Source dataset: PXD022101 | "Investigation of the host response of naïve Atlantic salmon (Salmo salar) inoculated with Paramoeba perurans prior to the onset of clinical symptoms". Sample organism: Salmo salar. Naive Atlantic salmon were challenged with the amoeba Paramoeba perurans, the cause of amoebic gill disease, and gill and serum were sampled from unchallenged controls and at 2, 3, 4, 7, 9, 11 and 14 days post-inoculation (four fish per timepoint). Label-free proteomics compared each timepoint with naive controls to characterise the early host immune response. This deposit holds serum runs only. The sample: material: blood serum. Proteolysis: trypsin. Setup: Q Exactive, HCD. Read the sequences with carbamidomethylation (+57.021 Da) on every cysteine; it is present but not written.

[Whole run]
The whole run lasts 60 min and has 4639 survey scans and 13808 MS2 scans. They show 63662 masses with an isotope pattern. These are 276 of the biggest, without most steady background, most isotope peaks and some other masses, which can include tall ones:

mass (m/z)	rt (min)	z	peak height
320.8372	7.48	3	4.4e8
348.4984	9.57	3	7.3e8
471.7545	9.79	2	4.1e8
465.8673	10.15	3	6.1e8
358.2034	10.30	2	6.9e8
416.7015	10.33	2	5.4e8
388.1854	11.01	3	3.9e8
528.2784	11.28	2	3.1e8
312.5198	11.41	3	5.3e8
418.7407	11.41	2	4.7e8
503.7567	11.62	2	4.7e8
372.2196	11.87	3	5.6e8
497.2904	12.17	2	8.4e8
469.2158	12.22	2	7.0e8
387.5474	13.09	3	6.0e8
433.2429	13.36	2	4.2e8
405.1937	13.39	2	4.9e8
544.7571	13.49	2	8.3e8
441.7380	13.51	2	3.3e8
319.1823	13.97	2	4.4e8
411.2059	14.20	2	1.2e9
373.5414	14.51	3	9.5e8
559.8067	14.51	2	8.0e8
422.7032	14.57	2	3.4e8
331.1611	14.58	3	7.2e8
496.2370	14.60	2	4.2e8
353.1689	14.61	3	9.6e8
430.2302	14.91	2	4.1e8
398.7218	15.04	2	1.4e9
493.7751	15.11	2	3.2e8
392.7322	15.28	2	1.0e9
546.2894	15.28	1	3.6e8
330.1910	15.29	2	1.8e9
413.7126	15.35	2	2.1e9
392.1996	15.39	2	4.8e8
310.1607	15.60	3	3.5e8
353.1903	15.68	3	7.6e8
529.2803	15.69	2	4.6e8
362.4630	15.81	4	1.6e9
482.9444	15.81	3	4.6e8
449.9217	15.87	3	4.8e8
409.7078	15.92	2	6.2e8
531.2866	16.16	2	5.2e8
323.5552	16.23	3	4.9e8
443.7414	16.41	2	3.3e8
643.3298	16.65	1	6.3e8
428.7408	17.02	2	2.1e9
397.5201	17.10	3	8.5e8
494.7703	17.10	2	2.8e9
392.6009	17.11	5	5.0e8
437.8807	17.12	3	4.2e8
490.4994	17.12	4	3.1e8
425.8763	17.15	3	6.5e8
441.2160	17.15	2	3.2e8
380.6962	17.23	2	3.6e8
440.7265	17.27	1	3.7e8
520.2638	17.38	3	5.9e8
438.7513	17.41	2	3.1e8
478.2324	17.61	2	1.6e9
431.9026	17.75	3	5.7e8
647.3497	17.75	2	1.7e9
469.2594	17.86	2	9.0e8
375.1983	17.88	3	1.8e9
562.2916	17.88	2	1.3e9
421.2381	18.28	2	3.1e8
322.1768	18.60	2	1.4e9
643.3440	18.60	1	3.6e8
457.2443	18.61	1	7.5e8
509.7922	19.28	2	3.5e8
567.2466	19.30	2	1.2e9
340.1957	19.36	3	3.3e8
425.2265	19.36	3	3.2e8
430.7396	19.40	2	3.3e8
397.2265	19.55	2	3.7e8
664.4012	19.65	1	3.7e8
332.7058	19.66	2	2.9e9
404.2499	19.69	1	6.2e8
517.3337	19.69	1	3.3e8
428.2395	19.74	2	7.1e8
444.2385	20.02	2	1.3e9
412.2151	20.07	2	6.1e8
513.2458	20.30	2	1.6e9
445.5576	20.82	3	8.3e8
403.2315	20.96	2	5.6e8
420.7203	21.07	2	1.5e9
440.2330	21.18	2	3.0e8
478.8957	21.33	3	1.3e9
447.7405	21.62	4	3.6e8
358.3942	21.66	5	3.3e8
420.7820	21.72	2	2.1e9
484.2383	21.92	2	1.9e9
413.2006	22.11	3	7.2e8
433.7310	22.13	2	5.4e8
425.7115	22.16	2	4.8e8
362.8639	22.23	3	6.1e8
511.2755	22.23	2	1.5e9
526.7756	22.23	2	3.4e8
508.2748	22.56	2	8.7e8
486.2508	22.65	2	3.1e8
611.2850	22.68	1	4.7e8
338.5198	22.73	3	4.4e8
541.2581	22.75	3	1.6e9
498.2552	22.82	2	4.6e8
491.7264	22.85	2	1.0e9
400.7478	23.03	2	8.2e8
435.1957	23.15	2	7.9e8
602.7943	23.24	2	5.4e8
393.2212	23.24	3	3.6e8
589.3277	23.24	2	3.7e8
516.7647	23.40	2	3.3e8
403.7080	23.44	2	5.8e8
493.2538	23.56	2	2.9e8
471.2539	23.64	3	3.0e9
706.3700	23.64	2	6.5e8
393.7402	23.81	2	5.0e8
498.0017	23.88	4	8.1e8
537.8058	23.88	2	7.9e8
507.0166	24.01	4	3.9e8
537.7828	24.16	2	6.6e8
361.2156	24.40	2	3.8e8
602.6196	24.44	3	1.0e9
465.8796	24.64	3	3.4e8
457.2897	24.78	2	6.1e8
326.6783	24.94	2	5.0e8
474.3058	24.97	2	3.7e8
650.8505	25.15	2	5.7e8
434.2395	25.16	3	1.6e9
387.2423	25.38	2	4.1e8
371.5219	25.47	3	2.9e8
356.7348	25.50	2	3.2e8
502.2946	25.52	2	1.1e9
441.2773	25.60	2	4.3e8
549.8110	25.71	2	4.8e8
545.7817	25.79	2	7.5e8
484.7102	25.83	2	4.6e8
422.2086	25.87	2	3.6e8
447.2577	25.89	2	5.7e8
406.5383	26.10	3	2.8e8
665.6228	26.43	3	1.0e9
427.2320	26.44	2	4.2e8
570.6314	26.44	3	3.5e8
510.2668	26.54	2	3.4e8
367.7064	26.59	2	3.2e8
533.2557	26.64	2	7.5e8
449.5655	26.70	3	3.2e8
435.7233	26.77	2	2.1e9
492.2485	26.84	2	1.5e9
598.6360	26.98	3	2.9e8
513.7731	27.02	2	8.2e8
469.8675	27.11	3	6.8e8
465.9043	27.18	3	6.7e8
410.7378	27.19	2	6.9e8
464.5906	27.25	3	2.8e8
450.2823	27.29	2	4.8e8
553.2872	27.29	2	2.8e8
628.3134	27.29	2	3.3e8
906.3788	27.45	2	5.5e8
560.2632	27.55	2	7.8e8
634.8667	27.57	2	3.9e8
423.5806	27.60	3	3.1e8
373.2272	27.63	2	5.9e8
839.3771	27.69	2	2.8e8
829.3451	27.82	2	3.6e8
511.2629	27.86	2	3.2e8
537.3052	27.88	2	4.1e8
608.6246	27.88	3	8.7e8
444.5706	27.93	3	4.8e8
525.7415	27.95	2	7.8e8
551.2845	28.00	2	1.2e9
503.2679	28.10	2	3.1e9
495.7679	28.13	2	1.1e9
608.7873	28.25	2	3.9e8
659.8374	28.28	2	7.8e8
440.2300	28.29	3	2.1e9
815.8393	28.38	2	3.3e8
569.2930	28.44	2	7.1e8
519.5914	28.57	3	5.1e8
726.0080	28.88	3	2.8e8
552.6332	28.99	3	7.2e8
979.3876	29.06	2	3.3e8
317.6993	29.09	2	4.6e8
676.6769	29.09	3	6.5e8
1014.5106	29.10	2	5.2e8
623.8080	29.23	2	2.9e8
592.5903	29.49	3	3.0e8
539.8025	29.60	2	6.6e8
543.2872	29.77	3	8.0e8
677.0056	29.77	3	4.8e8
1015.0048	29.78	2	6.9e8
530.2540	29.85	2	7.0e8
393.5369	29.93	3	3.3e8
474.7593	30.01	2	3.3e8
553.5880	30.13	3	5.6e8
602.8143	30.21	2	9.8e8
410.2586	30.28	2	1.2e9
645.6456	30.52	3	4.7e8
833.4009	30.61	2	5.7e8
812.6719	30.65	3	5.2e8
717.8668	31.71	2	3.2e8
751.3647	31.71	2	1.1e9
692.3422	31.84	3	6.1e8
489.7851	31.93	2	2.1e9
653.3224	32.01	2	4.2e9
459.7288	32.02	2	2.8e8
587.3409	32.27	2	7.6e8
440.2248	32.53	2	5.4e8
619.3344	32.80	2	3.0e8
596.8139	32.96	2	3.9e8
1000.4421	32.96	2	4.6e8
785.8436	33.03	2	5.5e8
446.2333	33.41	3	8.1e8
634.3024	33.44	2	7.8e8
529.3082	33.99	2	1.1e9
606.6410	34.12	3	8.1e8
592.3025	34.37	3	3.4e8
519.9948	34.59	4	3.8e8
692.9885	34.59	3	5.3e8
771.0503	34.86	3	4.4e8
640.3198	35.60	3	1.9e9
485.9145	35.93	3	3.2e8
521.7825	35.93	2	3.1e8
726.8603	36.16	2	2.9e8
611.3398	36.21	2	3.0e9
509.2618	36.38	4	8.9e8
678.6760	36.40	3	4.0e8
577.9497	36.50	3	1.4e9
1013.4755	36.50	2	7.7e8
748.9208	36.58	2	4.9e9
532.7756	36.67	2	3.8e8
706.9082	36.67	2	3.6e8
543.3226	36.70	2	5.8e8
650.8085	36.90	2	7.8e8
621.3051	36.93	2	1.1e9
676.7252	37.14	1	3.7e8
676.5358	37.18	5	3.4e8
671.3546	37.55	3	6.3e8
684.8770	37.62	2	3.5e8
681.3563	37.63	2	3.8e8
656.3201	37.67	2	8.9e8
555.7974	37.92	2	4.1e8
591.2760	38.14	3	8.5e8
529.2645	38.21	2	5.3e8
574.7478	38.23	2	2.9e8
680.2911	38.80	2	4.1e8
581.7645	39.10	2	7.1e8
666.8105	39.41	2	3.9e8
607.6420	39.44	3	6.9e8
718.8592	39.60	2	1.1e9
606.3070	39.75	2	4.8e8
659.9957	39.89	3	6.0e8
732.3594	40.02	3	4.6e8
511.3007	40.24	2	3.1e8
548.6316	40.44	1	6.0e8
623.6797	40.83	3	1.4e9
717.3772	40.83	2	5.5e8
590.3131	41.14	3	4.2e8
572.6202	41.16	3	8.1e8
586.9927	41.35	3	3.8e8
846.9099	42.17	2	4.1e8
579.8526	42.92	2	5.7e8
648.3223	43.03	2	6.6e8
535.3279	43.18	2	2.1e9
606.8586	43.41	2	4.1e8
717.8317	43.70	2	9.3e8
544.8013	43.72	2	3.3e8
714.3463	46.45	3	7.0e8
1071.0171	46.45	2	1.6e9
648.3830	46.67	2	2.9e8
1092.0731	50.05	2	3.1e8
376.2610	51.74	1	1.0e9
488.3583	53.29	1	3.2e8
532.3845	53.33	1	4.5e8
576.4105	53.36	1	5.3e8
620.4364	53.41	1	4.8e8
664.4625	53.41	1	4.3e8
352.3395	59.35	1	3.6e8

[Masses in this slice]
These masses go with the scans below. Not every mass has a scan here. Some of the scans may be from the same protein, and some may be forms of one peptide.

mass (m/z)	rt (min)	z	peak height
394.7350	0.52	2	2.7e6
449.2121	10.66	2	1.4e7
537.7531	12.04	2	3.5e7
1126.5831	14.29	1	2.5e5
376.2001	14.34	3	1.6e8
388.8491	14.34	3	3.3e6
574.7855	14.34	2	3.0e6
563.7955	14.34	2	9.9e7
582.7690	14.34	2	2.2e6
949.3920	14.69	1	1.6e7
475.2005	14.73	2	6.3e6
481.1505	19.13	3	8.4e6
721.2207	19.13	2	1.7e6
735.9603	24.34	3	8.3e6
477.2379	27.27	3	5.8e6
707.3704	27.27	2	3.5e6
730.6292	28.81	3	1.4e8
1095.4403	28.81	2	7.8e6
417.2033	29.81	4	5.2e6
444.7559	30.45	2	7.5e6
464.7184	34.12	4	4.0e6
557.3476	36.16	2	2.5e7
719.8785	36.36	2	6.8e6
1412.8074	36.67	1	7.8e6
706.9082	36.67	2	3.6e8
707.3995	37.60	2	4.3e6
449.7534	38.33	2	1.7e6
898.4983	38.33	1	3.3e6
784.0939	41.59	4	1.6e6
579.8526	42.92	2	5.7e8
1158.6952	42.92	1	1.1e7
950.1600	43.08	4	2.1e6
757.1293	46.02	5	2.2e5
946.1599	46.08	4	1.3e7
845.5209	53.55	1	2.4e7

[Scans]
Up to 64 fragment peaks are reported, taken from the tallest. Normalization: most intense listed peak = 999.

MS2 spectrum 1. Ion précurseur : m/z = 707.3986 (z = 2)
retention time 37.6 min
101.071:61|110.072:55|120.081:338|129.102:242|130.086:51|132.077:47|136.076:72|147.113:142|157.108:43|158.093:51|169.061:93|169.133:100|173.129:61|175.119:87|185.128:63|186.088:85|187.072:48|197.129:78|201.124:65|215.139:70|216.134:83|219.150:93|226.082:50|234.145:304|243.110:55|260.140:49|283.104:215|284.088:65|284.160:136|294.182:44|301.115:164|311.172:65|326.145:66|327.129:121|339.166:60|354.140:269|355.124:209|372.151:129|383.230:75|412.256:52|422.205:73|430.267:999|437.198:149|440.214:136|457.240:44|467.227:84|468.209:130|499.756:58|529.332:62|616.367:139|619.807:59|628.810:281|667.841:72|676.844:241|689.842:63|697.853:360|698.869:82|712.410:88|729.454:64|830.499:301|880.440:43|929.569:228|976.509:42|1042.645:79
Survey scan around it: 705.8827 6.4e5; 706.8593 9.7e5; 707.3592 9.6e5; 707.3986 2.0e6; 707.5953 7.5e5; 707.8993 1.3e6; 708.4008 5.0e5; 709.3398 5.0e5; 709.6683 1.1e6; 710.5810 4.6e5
Candidates:
- QGN[Deamidated]ALVTLSVPVSK [leaning, 70%]
- Q[Deamidated]GNALVTLSVPVSK [doubtful, 25%]
The doubt is over which residue is modified.
From: Complement C3 (LOC106595495, A0A1S3QRL5)
Peak assignments under the best match: a1 (101.071), y1-H2O (129.102), y1-NH3 (130.086), y1 (147.113), a2 (158.093), b2-NH3 (169.061), VP-CO internal (169.133), VT-CO internal (173.129), AL internal (185.128), b2 (186.088), N[Deamidated]A internal (187.072), VP internal (197.129), VT internal (201.124), TL internal (215.139), y2-H2O (216.134), y2 (234.145), b3-H2O (283.104), b3-NH3 (284.088), SVP internal (284.160), b3 (301.115), b4-H2O (354.140), b4-NH3 (355.124), b4 (372.151), SVPV internal (383.230), y4-H2O (412.256), y4 (430.267), b5-H2O (467.227), b5-NH3 (468.209), y5 (529.332), y6 (616.367), y7 (729.454), y8 (830.499), y9 (929.569), y10 (1042.645)

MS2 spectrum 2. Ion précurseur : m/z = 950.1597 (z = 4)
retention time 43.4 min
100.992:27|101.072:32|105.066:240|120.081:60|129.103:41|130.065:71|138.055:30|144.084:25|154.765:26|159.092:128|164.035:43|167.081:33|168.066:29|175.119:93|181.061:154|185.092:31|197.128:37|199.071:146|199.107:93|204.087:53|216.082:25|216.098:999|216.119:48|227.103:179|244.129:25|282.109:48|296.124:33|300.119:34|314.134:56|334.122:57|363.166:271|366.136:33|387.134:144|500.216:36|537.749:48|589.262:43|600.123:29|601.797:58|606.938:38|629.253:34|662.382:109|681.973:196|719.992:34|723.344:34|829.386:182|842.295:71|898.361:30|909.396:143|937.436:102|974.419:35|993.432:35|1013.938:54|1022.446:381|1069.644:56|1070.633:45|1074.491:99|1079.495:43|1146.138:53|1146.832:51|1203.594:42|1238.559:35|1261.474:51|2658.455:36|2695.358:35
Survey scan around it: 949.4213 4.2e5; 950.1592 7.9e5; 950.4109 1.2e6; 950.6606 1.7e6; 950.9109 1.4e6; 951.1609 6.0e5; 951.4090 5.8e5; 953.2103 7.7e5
Candidates:
- SQFPESWM[Oxidation]WEDTTLPECPDQDKHCDSTSVIR [fairly confident, 90%]
From: Complement C3 (LOC106595495, A0A1S3QRL5)
Peak assignments: Imm-Q (101.072), Imm-F (120.081), Imm-W (159.092), y1 (175.119), b2-NH3 (199.071), PE-CO internal (199.107), b2 (216.098), PE internal (227.103), DK internal (244.129), PES-H2O internal (296.124), PES internal (314.134), WM[Oxidation] internal (334.122), b3 (363.166), PEC internal (387.134), PESW internal (500.216), y9(2+) (537.749), b5 (589.262), y10(2+) (601.797), y6 (662.382), y17(3+) (681.973), y12(2+) (723.344), y14(2+) (829.386), y15(2+) (909.396), y8 (937.436), y17-NH3(2+) (1013.938), y17(2+) (1022.446), y9 (1074.491)

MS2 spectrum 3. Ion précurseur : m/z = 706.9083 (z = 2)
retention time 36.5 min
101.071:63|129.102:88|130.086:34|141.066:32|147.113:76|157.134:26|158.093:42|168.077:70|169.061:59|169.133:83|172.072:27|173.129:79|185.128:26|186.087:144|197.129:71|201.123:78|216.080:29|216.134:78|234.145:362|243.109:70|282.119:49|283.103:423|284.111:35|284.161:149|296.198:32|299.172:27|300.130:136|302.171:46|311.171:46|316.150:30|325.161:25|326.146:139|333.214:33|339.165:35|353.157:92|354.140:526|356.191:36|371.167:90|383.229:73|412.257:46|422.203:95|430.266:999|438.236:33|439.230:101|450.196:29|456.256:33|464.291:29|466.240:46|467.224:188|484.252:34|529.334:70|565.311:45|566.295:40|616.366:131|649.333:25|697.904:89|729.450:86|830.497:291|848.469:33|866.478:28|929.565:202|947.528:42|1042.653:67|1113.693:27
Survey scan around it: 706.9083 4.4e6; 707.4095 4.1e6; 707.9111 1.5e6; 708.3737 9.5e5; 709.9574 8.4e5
Candidates:
- QGNALVTLSVPVSK [confident, 99%]
From: Complement C3 (LOC106595495, A0A1S3QRL5)
Peak assignments: a1 (101.071), y1-H2O (129.102), y1-NH3 (130.086), y1 (147.113), AL-CO internal (157.134), a2 (158.093), b2-H2O (168.077), b2-NH3 (169.061), VP-CO internal (169.133), GN internal (172.072), VT-CO internal (173.129), AL internal (185.128), b2 (186.087), VP internal (197.129), VT internal (201.123), y2-H2O (216.134), y2 (234.145), GNA internal (243.109), b3-H2O (282.119), b3-NH3 (283.103), SVP internal (284.161), VPV internal (296.198), NAL internal (299.172), b3 (300.130), TLS internal (302.171), y3 (333.214), b4-H2O (353.157), b4-NH3 (354.140), GNAL internal (356.191), b4 (371.167), SVPV internal (383.229), y4-H2O (412.257), y4 (430.266), a5 (456.256), b5-H2O (466.240), b5-NH3 (467.224), b5 (484.252), y5 (529.334), b6-H2O (565.311), b6-NH3 (566.295), y6 (616.366), prec-H2O(2+) (697.904), y7 (729.450), y8 (830.497), b9-H2O (866.478), y9 (929.565), y10 (1042.653), y11 (1113.693)

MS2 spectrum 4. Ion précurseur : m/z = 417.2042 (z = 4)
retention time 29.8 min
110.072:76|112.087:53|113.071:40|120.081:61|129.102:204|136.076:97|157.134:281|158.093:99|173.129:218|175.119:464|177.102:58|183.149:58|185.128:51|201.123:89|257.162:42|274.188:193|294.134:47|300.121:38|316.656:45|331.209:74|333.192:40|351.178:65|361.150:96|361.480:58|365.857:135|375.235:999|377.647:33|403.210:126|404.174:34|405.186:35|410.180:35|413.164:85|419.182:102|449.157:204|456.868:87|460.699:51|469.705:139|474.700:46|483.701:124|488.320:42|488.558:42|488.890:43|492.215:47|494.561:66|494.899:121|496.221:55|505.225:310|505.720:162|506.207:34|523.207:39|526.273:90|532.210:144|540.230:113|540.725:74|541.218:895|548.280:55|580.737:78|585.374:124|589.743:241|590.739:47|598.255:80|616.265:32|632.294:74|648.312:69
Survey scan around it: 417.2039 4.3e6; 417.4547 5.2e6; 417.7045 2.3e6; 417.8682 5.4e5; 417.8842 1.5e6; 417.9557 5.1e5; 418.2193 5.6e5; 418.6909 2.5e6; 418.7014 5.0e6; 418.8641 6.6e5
Candidates: unassigned

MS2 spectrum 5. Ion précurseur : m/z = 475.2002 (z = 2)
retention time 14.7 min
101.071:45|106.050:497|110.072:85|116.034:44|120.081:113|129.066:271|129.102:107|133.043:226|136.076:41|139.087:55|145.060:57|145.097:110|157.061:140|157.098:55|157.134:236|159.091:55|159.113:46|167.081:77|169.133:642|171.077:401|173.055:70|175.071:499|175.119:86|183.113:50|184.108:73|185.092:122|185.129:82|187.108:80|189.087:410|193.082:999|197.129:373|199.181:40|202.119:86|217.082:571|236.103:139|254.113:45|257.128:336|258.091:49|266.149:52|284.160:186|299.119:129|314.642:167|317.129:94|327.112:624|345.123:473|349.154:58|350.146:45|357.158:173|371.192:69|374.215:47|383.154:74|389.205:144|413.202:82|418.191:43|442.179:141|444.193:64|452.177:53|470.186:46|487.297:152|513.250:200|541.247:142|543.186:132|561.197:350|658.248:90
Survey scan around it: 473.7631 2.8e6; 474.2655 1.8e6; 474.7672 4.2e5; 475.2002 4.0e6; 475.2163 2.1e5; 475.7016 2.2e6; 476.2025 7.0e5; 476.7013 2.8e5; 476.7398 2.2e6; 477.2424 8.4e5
Candidates:
- TDPSCPVSS [confident, 99%]
From: Complement C3 (LOC106595495, A0A1S3QRL5)
Peak assignments: y1 (106.050), Imm-C(cam) (133.043), y2-H2O (175.071), a2 (189.087), y2 (193.082), b2 (217.082), PVS-H2O internal (266.149), PVS internal (284.160), PSC-H2O internal (327.112), PSC internal (345.123), CPV internal (357.158), y4-H2O (371.192), b4-H2O (383.154), y4 (389.205), SCPV internal (444.193), PSCPV internal (541.247), b5-H2O (543.186), b5 (561.197), b6 (658.248)

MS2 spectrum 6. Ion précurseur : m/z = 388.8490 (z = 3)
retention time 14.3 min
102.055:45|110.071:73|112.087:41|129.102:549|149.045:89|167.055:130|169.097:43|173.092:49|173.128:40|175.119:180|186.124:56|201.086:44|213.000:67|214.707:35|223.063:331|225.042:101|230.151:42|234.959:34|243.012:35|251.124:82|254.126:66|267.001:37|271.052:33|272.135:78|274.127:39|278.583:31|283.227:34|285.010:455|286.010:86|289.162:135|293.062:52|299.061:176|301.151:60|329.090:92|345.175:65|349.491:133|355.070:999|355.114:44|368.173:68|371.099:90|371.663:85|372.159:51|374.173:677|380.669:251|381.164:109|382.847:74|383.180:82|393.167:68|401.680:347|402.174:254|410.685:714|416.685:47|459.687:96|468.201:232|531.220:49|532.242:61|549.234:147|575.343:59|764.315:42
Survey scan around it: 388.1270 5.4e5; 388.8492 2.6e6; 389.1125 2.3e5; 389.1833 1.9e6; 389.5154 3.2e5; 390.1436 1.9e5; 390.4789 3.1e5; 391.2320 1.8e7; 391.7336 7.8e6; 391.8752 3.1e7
Candidates:
- TKDPAIPDNR plus a calcium ion in place of two protons (+37.947 Da), site not determined [fairly confident, 90%]
From: Complement C3 (LOC106595495, A0A1S3QRL5)
Peak assignments: Imm-R-NH3 (112.087), b3(2+) (173.092), y1 (175.119), b2 (230.151), y2-NH3 (272.135), y7(3+) (274.127), y2 (289.162), b3 (345.175), prec-H2O(3+) (382.847), prec-NH3(3+) (383.180), y7-H2O(2+) (401.680), y7-NH3(2+) (402.174), y7(2+) (410.685), y8-NH3(2+) (459.687), y8(2+) (468.201), y9(2+) (532.242)

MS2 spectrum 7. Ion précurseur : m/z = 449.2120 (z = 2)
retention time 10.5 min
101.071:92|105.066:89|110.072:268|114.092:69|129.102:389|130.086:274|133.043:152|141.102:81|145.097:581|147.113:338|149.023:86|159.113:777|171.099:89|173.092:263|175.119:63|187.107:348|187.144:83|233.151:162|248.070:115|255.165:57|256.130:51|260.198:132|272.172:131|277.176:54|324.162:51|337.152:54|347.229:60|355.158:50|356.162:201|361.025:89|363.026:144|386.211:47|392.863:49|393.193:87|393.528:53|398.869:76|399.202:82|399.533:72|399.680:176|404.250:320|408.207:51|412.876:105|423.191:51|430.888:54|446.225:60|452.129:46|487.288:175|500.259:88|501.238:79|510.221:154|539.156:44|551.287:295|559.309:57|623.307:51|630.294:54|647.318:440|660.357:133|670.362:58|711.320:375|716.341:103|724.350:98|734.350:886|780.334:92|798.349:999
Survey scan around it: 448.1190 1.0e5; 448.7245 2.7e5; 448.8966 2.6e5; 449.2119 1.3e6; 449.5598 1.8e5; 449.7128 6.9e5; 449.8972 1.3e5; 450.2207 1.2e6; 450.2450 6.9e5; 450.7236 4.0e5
Candidates:
- VSCM[Oxidation]GSLK [confident, 99%]
From: Complement C3 (LOC106595495, A0A1S3QRL5)
Peak assignments: y1-H2O (129.102), y1-NH3 (130.086), Imm-C(cam) (133.043), y1 (147.113), a2 (159.113), b2 (187.107), SC internal (248.070), y2 (260.198), y6-CH4SO(2+) (324.162), y3 (347.229), y6(2+) (356.162), y7(2+) (399.680), y4 (404.250), SCM[Oxidation]G internal (452.129), y5-CH4SO (487.288), y5 (551.287), y6-CH4SO (647.318), y6 (711.320), y7-CH4SO (734.350), y7-H2O (780.334), y7 (798.349)

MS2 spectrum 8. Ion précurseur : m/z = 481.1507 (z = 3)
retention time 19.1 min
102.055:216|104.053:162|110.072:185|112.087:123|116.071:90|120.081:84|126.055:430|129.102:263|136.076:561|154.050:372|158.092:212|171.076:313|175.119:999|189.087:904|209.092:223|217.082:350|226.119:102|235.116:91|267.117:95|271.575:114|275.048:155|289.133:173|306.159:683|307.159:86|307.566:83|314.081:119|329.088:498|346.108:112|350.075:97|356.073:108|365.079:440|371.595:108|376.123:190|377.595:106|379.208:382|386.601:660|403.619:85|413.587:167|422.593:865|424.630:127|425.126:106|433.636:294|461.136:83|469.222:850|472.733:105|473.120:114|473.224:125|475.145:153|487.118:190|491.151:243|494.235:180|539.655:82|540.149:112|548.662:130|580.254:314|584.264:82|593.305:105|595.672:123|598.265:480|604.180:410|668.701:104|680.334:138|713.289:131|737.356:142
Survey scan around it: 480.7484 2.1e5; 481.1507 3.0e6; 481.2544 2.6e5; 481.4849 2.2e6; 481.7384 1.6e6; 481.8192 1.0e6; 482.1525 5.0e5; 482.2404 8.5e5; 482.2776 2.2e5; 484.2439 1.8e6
Candidates:
- SEEDDDDEYMR and a calcium ion in place of two protons (+37.947 Da), position not fixed by the fragments [fairly confident, 90%]
From: Complement C3 (LOC106595495, A0A1S3QRL5)
Peak assignments: Imm-E (102.055), Imm-M (104.053), Imm-R-NH3 (112.087), Imm-Y (136.076), y1-NH3 (158.092), y1 (175.119), a2 (189.087), b2 (217.082), y3(2+) (235.116), y2-NH3 (289.133), y2 (306.159), y6-H2O(2+) (424.630), y6-NH3(2+) (425.126), y6(2+) (433.636), y3 (469.222), prec-H2O(3+) (475.145), y7(2+) (491.151), y8-H2O(2+) (539.655), y8-NH3(2+) (540.149), y8(2+) (548.662), y4-H2O (580.254), y4 (598.265), y9-H2O(2+) (604.180), y10-H2O(2+) (668.701), y5 (713.289)

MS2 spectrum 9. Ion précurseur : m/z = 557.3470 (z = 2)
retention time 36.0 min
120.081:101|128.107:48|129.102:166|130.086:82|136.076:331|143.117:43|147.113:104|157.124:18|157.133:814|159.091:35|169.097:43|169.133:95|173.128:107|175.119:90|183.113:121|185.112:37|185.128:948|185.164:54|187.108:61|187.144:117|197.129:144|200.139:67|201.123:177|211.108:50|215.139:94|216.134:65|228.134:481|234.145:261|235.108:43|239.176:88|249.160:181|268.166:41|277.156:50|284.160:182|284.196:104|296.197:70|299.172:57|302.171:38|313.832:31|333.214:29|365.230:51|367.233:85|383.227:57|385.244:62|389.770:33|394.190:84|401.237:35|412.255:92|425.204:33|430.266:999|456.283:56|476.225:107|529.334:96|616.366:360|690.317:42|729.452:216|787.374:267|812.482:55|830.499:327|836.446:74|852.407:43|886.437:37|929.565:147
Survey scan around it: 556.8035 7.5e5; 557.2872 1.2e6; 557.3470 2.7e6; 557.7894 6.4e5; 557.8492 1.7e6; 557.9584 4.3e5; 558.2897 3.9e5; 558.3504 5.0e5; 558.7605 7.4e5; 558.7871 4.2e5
Against scan 3, this peptide measures about 299.12 Da lighter. Recurring here: scan 3's y2, y3, y4, y5, y6, y7, y8 and y9. Moved by the same mass: that scan's b5 to 185.128 (b2 here).
Candidates:
- ALVTLSVPVSK [confident, 99%]
From: Complement C3 (LOC106595495, A0A1S3QRL5)
Peak assignments: y1-H2O (129.102), y1-NH3 (130.086), y1 (147.113), a2 (157.133), SV-H2O internal (169.097), VP-CO internal (169.133), VT-CO internal (173.128), VT-H2O internal (183.113), b2 (185.128), SV internal (187.108), TL-CO internal (187.144), VP internal (197.129), VT internal (201.123), TL internal (215.139), y2-H2O (216.134), y2 (234.145), SVP internal (284.160), b3 (284.196), VPV internal (296.197), TLS internal (302.171), y3 (333.214), y7(2+) (365.230), b4-H2O (367.233), SVPV internal (383.227), b4 (385.244), VTLS internal (401.237), y4-H2O (412.255), y4 (430.266), y9-H2O(2+) (456.283), y5 (529.334), y6 (616.366), y7 (729.452), y8-H2O (812.482), y8 (830.499), y9 (929.565)

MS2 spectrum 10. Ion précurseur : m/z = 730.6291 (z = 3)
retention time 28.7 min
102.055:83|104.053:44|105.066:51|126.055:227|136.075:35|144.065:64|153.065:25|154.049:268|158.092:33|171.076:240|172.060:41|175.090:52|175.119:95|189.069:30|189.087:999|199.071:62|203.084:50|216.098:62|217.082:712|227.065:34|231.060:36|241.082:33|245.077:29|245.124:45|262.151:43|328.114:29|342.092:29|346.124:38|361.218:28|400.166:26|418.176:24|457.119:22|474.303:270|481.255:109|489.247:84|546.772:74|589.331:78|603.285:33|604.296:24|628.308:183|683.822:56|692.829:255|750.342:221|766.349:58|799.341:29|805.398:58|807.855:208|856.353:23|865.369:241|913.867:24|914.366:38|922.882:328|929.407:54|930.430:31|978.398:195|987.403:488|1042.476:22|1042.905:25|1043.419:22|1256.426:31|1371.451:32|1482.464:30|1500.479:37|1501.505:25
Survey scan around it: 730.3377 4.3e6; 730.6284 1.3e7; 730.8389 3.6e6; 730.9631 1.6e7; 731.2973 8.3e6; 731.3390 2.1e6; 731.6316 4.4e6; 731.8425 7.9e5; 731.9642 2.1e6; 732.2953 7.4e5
Against scan 8, this peptide measures about 748.44 Da heavier. Shared peaks include that scan's b2 and y1. Shifted by that mass, divided by the ion's charge: that scan's y6(2+) to 807.855 (y13(2+) here), y7(2+) to 865.369 (y14(2+) here), y8(2+) to 922.882 (y15(2+) here).
Candidates:
- SEEDDDDEYMRSEDIVSR [confident, 99%]
From: Complement C3 (LOC106595495, A0A1S3QRL5)
Peak assignments: Imm-E (102.055), Imm-M (104.053), Imm-Y (136.075), y1-NH3 (158.092), y1 (175.119), a2 (189.087), b2-H2O (199.071), b2 (217.082), ED-H2O internal (227.065), DD internal (231.060), ED internal (245.077), y2-NH3 (245.124), y2 (262.151), b3-H2O (328.114), b3 (346.124), y3 (361.218), y4 (474.303), y8(2+) (481.255), y9(2+) (546.772), y5 (589.331), y10(2+) (628.308), y11-H2O(2+) (683.822), y11(2+) (692.829), y12(2+) (750.342), y13-NH3(2+) (799.341), y7 (805.398), y13(2+) (807.855), y14(2+) (865.369), y15-NH3(2+) (914.366), y15(2+) (922.882), y16-H2O(2+) (978.398), y16(2+) (987.403), y17-NH3(2+) (1043.419)

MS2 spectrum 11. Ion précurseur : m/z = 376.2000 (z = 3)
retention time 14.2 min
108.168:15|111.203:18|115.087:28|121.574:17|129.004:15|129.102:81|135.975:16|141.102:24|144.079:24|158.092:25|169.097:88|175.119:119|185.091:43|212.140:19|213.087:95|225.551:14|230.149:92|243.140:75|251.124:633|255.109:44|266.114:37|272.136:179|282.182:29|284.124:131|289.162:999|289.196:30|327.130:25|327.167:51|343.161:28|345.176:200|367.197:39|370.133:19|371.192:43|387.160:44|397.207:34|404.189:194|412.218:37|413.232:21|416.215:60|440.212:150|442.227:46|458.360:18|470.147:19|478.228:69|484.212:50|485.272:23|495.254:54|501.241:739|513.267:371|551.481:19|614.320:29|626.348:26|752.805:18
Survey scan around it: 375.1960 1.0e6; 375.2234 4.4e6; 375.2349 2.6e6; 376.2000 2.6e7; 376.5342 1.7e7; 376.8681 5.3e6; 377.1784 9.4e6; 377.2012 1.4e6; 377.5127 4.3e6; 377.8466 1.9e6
Compared with scan 6, the neutral mass is about 37.95 Da lighter. Recurring here: scan 6's b2, b3, y1 and y2.
Candidates:
- TKDPAIPDNR [confident, 99%]
From: Complement C3 (LOC106595495, A0A1S3QRL5)
Peak assignments: PA-CO internal (141.102), y1-NH3 (158.092), PA internal (169.097), y1 (175.119), DP-CO internal (185.091), b2-H2O (212.140), DP internal (213.087), b2 (230.149), y4(2+) (251.124), y2-NH3 (272.136), PAI internal (282.182), DPA internal (284.124), y2 (289.162), PDN internal (327.130), b3-H2O (327.167), b3 (345.176), y3-NH3 (387.160), DPAI internal (397.207), y3 (404.189), KDPA internal (412.218), IPDN internal (440.212), b4 (442.227), y4-NH3 (484.212), a5 (485.272), b5-H2O (495.254), y4 (501.241), b5 (513.267), y5 (614.320), b6 (626.348)

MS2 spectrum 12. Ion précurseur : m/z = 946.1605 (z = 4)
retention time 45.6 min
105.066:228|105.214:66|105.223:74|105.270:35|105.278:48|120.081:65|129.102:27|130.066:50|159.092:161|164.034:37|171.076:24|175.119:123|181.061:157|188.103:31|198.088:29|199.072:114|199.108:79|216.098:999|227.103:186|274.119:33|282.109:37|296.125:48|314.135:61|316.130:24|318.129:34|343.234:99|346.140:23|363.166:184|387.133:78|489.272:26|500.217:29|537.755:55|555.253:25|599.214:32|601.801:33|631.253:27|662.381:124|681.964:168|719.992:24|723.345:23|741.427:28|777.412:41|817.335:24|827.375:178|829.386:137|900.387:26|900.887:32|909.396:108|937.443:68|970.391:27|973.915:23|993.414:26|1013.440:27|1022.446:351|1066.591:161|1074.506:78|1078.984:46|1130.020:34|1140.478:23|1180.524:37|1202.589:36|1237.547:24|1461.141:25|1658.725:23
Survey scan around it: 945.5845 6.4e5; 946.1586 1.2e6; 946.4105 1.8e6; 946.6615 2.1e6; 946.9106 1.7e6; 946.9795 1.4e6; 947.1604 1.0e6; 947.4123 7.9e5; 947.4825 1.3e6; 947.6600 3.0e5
Against scan 2, the neutral mass is about 16.00 Da lighter. Recurring here: that scan's y9, y9(2+), y10(2+), y12(2+), y14(2+), y15(2+), y17(2+) and y17(3+).
Candidates:
- SQFPESWMWEDTTLPECPDQDKHCDSTSVIR [confident, 99%]
From: Complement C3 (LOC106595495, A0A1S3QRL5)
Peak assignments: Imm-F (120.081), Imm-W (159.092), y1 (175.119), a2 (188.103), b2-H2O (198.088), b2-NH3 (199.072), PE-CO internal (199.108), b2 (216.098), PE internal (227.103), SW internal (274.119), PES-H2O internal (296.125), PES internal (314.135), WE internal (316.130), WM internal (318.129), b3-NH3 (346.140), b3 (363.166), PEC internal (387.133), PESW internal (500.217), y9(2+) (537.755), PECPD internal (599.214), y10(2+) (601.801), PESWM internal (631.253), y6 (662.381), y17(3+) (681.964), y12(2+) (723.345), y7 (777.412), PESWMW internal (817.335), y14(2+) (829.386), y15-H2O(2+) (900.387), y15-NH3(2+) (900.887), y15(2+) (909.396), y8 (937.443), y16(2+) (973.915), b8 (993.414), y17-H2O(2+) (1013.440), y17(2+) (1022.446), y9 (1074.506), y18(2+) (1078.984), y28(3+) (1140.478), y10 (1202.589), y21(2+) (1237.547)

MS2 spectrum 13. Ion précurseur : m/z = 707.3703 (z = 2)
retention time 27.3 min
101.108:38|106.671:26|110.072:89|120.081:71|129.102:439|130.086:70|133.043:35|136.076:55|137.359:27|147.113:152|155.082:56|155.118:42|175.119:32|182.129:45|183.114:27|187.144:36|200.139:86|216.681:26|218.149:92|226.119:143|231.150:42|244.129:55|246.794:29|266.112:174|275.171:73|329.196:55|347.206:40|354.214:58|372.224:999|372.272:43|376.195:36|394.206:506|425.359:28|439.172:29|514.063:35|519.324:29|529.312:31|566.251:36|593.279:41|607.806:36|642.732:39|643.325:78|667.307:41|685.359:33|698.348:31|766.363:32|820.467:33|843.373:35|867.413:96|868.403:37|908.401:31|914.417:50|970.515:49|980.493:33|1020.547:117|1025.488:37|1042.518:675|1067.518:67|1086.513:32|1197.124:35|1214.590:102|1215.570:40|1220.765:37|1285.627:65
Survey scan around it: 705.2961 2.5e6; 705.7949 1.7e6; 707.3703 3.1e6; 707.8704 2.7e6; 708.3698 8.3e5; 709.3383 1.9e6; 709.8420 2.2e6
Candidates:
- KAFSLTVTGDPGAK and a sodium ion in place of a proton (+21.982 Da), position not fixed by the fragments [fairly confident, 90%]
From: Complement C3 (LOC106595495, A0A1S3QRL5)
Peak assignments: a1 (101.108), Imm-F (120.081), y1-H2O (129.102), y1-NH3 (130.086), y1 (147.113), PG internal (155.082), b2-H2O (182.129), b2-NH3 (183.114), b2 (200.139), y2 (218.149), PGA internal (226.119), y3 (275.171), b3-H2O (329.196), b3 (347.206), y4-H2O (354.214), y4 (372.224), b5-H2O (529.312), y6 (566.251), y12(2+) (607.806), y13(2+) (643.325), y7 (667.307), y8 (766.363), y9 (867.413), y10 (980.493), b10-NH3 (1025.488), b10 (1042.518), y11 (1067.518), y12 (1214.590), y13 (1285.627)

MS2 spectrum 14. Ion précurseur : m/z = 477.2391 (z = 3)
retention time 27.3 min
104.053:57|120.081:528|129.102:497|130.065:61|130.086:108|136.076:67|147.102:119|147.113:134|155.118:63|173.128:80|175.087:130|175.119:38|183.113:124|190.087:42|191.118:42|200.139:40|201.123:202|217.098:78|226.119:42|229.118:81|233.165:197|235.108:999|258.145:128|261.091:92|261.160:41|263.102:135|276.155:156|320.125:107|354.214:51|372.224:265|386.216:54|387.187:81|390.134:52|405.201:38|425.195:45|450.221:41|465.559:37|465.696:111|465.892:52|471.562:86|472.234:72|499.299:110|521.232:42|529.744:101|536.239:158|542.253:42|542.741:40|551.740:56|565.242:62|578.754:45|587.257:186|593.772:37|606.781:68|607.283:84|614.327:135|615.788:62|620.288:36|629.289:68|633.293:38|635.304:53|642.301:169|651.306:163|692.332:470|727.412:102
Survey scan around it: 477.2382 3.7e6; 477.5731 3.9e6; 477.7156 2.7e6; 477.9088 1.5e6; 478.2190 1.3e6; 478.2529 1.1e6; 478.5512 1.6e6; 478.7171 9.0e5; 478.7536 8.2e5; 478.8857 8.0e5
Compared with scan 13, the neutral mass is about 15.97 Da heavier. The peaks in common include that scan's b2, y1 and y4. Shifted by that mass, divided by the ion's charge: scan 13's y12(2+) to 615.788, y13(2+) to 651.306.
Candidates:
- KAFSLTVTGDPGAK + a calcium ion in place of two protons (+37.947 Da) (site open) [fairly confident, 90%]
From: Complement C3 (LOC106595495, A0A1S3QRL5)
Peak assignments: Imm-F (120.081), y1-H2O (129.102), y1-NH3 (130.086), y1 (147.113), b2-NH3 (183.113), b2 (200.139), y2-NH3 (201.123), PGA internal (226.119), y3-NH3 (258.145), y5(2+) (263.102), y4-H2O (354.214), y4 (372.224), prec-NH3(3+) (471.562), b10-NH3(2+) (521.232), b10(2+) (529.744), y11(2+) (542.253), b12(2+) (606.781), b12(2+)+i (607.283), y12(2+) (615.788), b13-H2O(2+) (633.293), b13(2+) (642.301), y13(2+) (651.306)

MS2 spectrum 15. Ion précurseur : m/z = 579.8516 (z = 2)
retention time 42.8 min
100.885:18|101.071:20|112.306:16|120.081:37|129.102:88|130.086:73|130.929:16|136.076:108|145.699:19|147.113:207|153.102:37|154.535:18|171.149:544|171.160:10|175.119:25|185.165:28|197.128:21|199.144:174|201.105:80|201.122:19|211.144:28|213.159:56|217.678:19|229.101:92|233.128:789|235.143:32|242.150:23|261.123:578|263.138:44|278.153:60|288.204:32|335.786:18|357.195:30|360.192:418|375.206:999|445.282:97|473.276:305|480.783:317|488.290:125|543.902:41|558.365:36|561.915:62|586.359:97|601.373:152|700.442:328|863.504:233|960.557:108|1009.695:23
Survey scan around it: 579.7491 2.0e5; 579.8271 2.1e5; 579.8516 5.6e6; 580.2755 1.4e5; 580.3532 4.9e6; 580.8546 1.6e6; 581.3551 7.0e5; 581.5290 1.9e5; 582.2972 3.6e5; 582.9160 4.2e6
Candidates:
- VVPYVIIPMK [confident, 99%]
From: Complement C3 (LOC106595495, A0A1S3QRL5)
Peak assignments: y1-H2O (129.102), y1-NH3 (130.086), Imm-Y (136.076), y1 (147.113), a2 (171.149), VI-CO internal (185.165), VP internal (197.128), b2 (199.144), PM-CO internal (201.105), IP internal (211.144), VI internal (213.159), PM internal (229.101), YV-CO internal (235.143), y2-NH3 (261.123), YV internal (263.138), y2 (278.153), y3-H2O (357.195), VPY internal (360.192), y3 (375.206), PYVI internal (473.276), y8(2+) (480.783), y4 (488.290), PYVII internal (586.359), y5 (601.373), y6 (700.442), y7 (863.504), y8 (960.557)

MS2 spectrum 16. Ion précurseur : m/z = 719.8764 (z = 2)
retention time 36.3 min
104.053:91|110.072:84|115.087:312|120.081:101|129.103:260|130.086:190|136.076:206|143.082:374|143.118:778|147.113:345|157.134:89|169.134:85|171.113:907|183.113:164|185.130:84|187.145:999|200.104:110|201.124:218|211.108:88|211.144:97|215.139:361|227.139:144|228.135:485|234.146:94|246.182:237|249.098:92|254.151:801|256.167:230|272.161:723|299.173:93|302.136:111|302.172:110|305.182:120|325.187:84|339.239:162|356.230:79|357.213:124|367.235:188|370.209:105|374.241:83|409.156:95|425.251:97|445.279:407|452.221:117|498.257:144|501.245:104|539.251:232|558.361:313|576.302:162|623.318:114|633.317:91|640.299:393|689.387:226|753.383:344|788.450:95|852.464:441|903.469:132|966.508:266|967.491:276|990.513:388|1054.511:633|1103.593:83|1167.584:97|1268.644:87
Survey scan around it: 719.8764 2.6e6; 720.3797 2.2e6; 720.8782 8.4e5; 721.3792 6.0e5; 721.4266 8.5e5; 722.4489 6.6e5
Candidates:
- AVTISDVITSM[Oxidation]ASK [confident, 99%]
From: Complement C3 (LOC106595495, A0A1S3QRL5)
Peak assignments: Imm-M (104.053), y1-H2O (129.103), y1-NH3 (130.086), a2 (143.118), y1 (147.113), b2 (171.113), VT-H2O internal (183.113), TI-CO internal (187.145), VT internal (201.124), TI internal (215.139), y2 (234.146), b3-H2O (254.151), b3 (272.161), SDV internal (302.136), TIS internal (302.172), y3 (305.182), b4-H2O (367.235), y4 (452.221), y5 (539.251), y6-CH4SO (576.302), y6 (640.299), y7-CH4SO (689.387), y7 (753.383), y8-CH4SO (788.450), y10-CH4SO (990.513), y10 (1054.511), y11-CH4SO (1103.593), y12 (1268.644)

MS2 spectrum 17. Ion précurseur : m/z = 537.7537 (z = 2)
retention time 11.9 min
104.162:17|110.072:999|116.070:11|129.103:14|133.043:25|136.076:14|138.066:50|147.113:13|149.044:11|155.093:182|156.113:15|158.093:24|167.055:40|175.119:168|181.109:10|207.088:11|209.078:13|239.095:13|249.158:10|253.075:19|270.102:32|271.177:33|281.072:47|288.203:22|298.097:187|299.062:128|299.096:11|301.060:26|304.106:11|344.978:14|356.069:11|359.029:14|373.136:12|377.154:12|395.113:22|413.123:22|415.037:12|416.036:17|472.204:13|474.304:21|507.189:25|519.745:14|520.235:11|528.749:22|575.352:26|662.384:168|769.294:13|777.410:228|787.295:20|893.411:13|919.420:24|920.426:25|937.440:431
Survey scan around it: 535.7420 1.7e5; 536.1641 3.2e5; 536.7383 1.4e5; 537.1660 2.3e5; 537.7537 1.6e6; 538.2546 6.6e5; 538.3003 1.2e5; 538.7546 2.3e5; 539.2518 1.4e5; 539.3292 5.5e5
Against scan 12, the neutral mass is about 2707.12 Da lighter. Shared peaks include that scan's y1, y6, y7 and y8.
Candidates:
- HCDSTSVIR [confident, 99%]
From: Complement C3 (LOC106595495, A0A1S3QRL5)
Peak assignments: Imm-H (110.072), Imm-C(cam) (133.043), y1-NH3 (158.093), y1 (175.119), a2 (270.102), y2-NH3 (271.177), y2 (288.203), b2 (298.097), b3-H2O (395.113), b3 (413.123), y4 (474.304), prec-H2O(2+) (528.749), y5 (575.352), y6 (662.384), b7-H2O (769.294), y7 (777.410), y8 (937.440)

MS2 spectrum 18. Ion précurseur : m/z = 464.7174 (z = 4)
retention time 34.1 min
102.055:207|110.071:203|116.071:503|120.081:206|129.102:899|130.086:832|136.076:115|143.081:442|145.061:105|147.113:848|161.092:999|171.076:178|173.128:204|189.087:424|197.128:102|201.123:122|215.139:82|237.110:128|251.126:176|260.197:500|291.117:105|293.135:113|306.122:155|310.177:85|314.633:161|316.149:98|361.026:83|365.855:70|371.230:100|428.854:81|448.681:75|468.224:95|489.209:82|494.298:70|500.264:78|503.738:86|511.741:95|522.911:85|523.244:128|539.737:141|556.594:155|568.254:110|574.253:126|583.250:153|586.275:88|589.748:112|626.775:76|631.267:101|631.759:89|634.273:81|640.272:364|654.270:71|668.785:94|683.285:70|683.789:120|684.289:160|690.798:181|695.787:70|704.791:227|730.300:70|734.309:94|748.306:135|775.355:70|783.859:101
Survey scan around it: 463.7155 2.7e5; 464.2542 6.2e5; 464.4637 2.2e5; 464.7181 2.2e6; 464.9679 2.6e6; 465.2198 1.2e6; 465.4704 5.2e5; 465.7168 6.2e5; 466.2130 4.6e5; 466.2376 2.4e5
Candidates:
- TSTGNFLHVGVDSNELK plus a calcium ion in place of two protons (+37.947 Da), site not determined [tentative, 40%]
- other [tentative, 60%]
From: Complement C3 (LOC106595495, A0A1S3QRL5), if the peptide is right
Peak assignments: Imm-E (102.055), Imm-H (110.071), Imm-F (120.081), y1-H2O (129.102), y1-NH3 (130.086), y1 (147.113), a2 (161.092), b2-H2O (171.076), b2 (189.087), y2 (260.197), y3-H2O (371.230), y14(3+) (522.911), y14(3+)+i (523.244), y15(3+) (556.594), y10(2+) (568.254), b14(2+) (734.309), y14-NH3(2+) (775.355), y14(2+) (783.859)

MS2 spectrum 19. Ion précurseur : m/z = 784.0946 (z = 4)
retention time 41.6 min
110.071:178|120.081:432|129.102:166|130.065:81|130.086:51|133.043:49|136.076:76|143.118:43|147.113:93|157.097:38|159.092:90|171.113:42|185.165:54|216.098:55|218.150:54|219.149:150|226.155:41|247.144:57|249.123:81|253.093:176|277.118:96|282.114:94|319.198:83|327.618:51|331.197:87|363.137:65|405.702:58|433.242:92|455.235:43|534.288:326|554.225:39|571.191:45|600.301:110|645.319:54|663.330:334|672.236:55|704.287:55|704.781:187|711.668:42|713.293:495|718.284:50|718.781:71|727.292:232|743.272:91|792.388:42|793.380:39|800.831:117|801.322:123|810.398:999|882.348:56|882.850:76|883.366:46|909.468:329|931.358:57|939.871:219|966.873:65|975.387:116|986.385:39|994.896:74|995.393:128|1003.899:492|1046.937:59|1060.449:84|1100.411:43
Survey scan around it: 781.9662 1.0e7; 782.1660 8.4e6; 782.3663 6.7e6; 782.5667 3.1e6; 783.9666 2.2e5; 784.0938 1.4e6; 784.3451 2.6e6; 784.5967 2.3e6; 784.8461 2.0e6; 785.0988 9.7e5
Candidates: no confident match

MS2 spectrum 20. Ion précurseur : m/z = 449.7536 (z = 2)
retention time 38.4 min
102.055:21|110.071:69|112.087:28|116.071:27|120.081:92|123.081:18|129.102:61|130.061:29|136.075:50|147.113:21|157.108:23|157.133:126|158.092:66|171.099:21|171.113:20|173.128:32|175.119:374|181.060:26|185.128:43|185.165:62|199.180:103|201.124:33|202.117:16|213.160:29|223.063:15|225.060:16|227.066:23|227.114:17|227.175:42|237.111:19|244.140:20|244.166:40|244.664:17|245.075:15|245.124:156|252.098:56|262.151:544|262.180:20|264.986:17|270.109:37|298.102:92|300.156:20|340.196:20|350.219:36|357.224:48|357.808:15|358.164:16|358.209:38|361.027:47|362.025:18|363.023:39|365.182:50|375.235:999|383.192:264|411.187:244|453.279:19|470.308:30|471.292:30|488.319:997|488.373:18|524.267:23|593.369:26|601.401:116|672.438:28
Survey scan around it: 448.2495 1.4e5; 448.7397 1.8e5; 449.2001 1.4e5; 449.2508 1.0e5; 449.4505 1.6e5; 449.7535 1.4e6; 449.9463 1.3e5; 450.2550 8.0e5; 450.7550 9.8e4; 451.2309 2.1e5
Candidates:
- [Gln->pyro-Glu]-QDALLLSR [confident, 99%]
From: Complement C3 (LOC106595495, A0A1S3QRL5)
Peak assignments: Imm-R-NH3 (112.087), y1-H2O (157.108), AL-CO internal (157.133), y1-NH3 (158.092), LS-CO internal (173.128), y1 (175.119), AL internal (185.128), LL-CO internal (199.180), LS internal (201.124), b2 (227.066), LL internal (227.175), y2-H2O (244.140), y4(2+) (244.664), y2-NH3 (245.124), y2 (262.151), a3 (270.109), b3 (298.102), DAL internal (300.156), y3-H2O (357.224), y3-NH3 (358.209), y3 (375.235), a4 (383.192), b4 (411.187), y4-H2O (470.308), y4-NH3 (471.292), y4 (488.319), b5 (524.267), y5 (601.401), y6 (672.438)

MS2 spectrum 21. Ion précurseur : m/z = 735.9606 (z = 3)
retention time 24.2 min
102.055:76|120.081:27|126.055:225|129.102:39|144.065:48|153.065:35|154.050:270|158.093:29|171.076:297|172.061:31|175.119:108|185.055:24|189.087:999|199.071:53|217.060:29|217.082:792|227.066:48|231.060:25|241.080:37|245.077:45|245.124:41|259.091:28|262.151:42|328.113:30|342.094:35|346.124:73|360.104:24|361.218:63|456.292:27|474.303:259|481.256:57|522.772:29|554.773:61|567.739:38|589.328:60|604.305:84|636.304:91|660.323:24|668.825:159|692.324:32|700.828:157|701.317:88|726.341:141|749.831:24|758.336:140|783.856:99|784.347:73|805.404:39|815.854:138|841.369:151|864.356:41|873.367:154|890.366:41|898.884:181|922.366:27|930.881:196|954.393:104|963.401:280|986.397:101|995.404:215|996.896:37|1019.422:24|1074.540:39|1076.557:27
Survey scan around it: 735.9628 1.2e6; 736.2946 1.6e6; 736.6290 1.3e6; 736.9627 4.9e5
Relative to scan 10, this peptide measures about 15.99 Da heavier. The peaks in common include scan 10's b3, y1, y2, y3, y4, y5, y7 and y8(2+). Moved by the same mass, divided by the ion's charge: scan 10's y9(2+) to 554.773, y10(2+) to 636.304, y11(2+) to 700.828, y12(2+) to 758.336, y13(2+) to 815.854.
Candidates:
- SEEDDDDEYM[Oxidation]RSEDIVSR [confident, 99%]
From: Complement C3 (LOC106595495, A0A1S3QRL5)
Peak assignments: Imm-E (102.055), y1-NH3 (158.093), y1 (175.119), a2 (189.087), b2-H2O (199.071), b2 (217.082), ED-H2O internal (227.066), DD internal (231.060), EE-H2O internal (241.080), ED internal (245.077), y2-NH3 (245.124), EE internal (259.091), y2 (262.151), b3-H2O (328.113), EDD-H2O internal (342.094), b3 (346.124), EDD internal (360.104), y3 (361.218), y4-H2O (456.292), y4 (474.303), y8(2+) (481.256), y9-CH4SO(2+) (522.772), y9(2+) (554.773), y5 (589.328), y10-CH4SO(2+) (604.305), y10(2+) (636.304), y11-CH4SO(2+) (668.825), y11(2+) (700.828), y12-CH4SO(2+) (726.341), y12-NH3(2+) (749.831), y12(2+) (758.336), y13-CH4SO(2+) (783.856), y7 (805.404), y13(2+) (815.854), y14-CH4SO(2+) (841.369), y14-H2O(2+) (864.356), y14(2+) (873.367), y15-CH4SO(2+) (898.884), y15-NH3(2+) (922.366), y15(2+) (930.881), y16-CH4SO(2+) (963.401), y16-H2O(2+) (986.397), y16(2+) (995.404)

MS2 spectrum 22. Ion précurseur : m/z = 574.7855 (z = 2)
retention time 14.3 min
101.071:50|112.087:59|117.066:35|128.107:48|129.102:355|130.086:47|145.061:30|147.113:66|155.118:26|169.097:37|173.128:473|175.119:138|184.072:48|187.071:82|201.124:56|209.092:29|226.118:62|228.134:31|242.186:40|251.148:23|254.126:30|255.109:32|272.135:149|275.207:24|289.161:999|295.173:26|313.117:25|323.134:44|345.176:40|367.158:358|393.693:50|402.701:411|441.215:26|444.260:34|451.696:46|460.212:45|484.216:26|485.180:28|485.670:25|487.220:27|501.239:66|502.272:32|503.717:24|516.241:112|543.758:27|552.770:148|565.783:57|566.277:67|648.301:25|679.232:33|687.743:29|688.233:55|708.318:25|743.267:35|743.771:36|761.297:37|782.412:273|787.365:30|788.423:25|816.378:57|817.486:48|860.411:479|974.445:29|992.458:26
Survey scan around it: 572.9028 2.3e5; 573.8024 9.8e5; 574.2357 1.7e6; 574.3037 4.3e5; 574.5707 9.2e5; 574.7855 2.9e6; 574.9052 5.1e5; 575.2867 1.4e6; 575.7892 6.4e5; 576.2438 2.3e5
Relative to scan 11, the neutral mass is about 21.98 Da heavier. Recurring here: scan 11's y1, y2 and y4. Shifted by that mass: scan 11's b3 to 367.158.
Candidates:
- TKDPAIPDNR with a sodium ion in place of a proton (+21.982 Da); the site is not settled [fairly confident, 90%]
From: Complement C3 (LOC106595495, A0A1S3QRL5)
Peak assignments: Imm-R-NH3 (112.087), PA internal (169.097), y1 (175.119), y2-NH3 (272.135), y2 (289.161), b3 (367.158), y8-NH3(2+) (451.696), y8(2+) (460.212), y4-NH3 (484.216), y4 (501.239), prec-H2O(2+) (565.783), prec-NH3(2+) (566.277), y7 (782.412), b8 (860.411), b9 (974.445)

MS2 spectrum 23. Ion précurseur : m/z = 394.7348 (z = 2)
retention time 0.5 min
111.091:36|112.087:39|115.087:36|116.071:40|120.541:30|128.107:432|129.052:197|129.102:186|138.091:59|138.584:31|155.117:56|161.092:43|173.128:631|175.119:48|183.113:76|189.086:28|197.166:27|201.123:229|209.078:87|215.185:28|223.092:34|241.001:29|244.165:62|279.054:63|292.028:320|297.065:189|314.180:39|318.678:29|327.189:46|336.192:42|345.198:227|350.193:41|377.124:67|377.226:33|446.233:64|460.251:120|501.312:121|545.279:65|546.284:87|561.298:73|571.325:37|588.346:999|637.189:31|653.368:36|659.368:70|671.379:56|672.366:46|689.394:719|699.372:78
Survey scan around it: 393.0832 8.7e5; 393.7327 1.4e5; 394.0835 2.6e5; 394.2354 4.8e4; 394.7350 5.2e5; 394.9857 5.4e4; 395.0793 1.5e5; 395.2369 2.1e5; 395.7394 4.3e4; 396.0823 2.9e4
Candidates:
- VTSTRPK [fairly confident, 85%]
- other [doubtful, 15%]
From: Complement C3 (LOC106595495, A0A1S3QRL5)
Peak assignments: Imm-R-NH3 (112.087), y1-H2O (129.102), TS-CO internal (161.092), a2 (173.128), b2-H2O (183.113), TS internal (189.086), b2 (201.123), y2 (244.165), y6-H2O(2+) (336.192), y6(2+) (345.198), TSTR internal (446.233), y4 (501.312), y5-NH3 (571.325), y5 (588.346), y6-H2O (671.379), y6-NH3 (672.366), y6 (689.394)

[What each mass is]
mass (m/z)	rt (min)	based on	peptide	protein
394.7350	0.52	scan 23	VTSTRPK	Complement C3 (A0A1S3QRL5)
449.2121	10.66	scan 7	VSCM[Oxidation]GSLK	Complement C3 (A0A1S3QRL5)
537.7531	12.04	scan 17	HCDSTSVIR	Complement C3 (A0A1S3QRL5)
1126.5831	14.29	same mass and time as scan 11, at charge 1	TKDPAIPDNR	Complement C3 (A0A1S3QRL5)
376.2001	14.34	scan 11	TKDPAIPDNR	Complement C3 (A0A1S3QRL5)
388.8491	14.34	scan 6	TKDPAIPDNR + a calcium ion in place of two protons (+37.947 Da) (site open)	Complement C3 (A0A1S3QRL5)
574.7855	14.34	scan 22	TKDPAIPDNR + a sodium ion in place of a proton (+21.982 Da) (site open)	Complement C3 (A0A1S3QRL5)
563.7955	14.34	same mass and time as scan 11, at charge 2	TKDPAIPDNR	Complement C3 (A0A1S3QRL5)
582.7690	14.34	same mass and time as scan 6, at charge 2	TKDPAIPDNR with a calcium ion in place of two protons (+37.947 Da); the site is not settled	Complement C3 (A0A1S3QRL5)
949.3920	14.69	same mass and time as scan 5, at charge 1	TDPSCPVSS	Complement C3 (A0A1S3QRL5)
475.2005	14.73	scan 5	TDPSCPVSS	Complement C3 (A0A1S3QRL5)
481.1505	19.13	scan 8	SEEDDDDEYMR and a calcium ion in place of two protons (+37.947 Da), position not fixed by the fragments	Complement C3 (A0A1S3QRL5)
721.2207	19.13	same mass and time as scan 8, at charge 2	SEEDDDDEYMR with a calcium ion in place of two protons (+37.947 Da); the site is not settled	Complement C3 (A0A1S3QRL5)
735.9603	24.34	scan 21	SEEDDDDEYM[Oxidation]RSEDIVSR	Complement C3 (A0A1S3QRL5)
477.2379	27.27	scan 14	KAFSLTVTGDPGAK with a calcium ion in place of two protons (+37.947 Da); the site is not settled	Complement C3 (A0A1S3QRL5)
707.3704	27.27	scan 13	KAFSLTVTGDPGAK, carrying a sodium ion in place of a proton (+21.982 Da) at an undetermined site	Complement C3 (A0A1S3QRL5)
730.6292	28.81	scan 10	SEEDDDDEYMRSEDIVSR	Complement C3 (A0A1S3QRL5)
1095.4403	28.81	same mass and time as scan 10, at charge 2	SEEDDDDEYMRSEDIVSR	Complement C3 (A0A1S3QRL5)
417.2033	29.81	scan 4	not assigned	-
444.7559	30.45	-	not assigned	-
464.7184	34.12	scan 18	TSTGNFLHVGVDSNELK and a calcium ion in place of two protons (+37.947 Da), position not fixed by the fragments (only a guess)	Complement C3 (A0A1S3QRL5), if the peptide is right
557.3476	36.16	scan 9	ALVTLSVPVSK	Complement C3 (A0A1S3QRL5)
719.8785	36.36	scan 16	AVTISDVITSM[Oxidation]ASK	Complement C3 (A0A1S3QRL5)
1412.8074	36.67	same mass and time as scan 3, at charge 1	QGNALVTLSVPVSK	Complement C3 (A0A1S3QRL5)
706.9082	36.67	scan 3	QGNALVTLSVPVSK	Complement C3 (A0A1S3QRL5)
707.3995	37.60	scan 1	QGN[Deamidated]ALVTLSVPVSK (site uncertain)	Complement C3 (A0A1S3QRL5)
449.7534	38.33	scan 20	[Gln->pyro-Glu]-QDALLLSR	Complement C3 (A0A1S3QRL5)
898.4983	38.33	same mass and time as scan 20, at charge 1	[Gln->pyro-Glu]-QDALLLSR	Complement C3 (A0A1S3QRL5)
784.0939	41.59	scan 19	not assigned	-
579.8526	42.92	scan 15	VVPYVIIPMK	Complement C3 (A0A1S3QRL5)
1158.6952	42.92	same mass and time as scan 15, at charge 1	VVPYVIIPMK	Complement C3 (A0A1S3QRL5)
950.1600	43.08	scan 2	SQFPESWM[Oxidation]WEDTTLPECPDQDKHCDSTSVIR	Complement C3 (A0A1S3QRL5)
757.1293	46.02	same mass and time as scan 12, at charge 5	SQFPESWMWEDTTLPECPDQDKHCDSTSVIR	Complement C3 (A0A1S3QRL5)
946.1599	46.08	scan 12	SQFPESWMWEDTTLPECPDQDKHCDSTSVIR	Complement C3 (A0A1S3QRL5)
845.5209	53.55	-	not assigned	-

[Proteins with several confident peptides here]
- Scans 1, 2, 3, 5, 6, 7, 8, 9, 10, 11, 12, 13, 14, 15, 16, 17, 20, 21, 22 and 23: 14 peptides of Complement C3 (LOC106595495, A0A1S3QRL5). These scans cover residues 438-447, 516-529, 559-573, 580-593, 659-667, 672-685, 740-796 and 899-908 of its 1664 residues. Scan 18 may belong here too.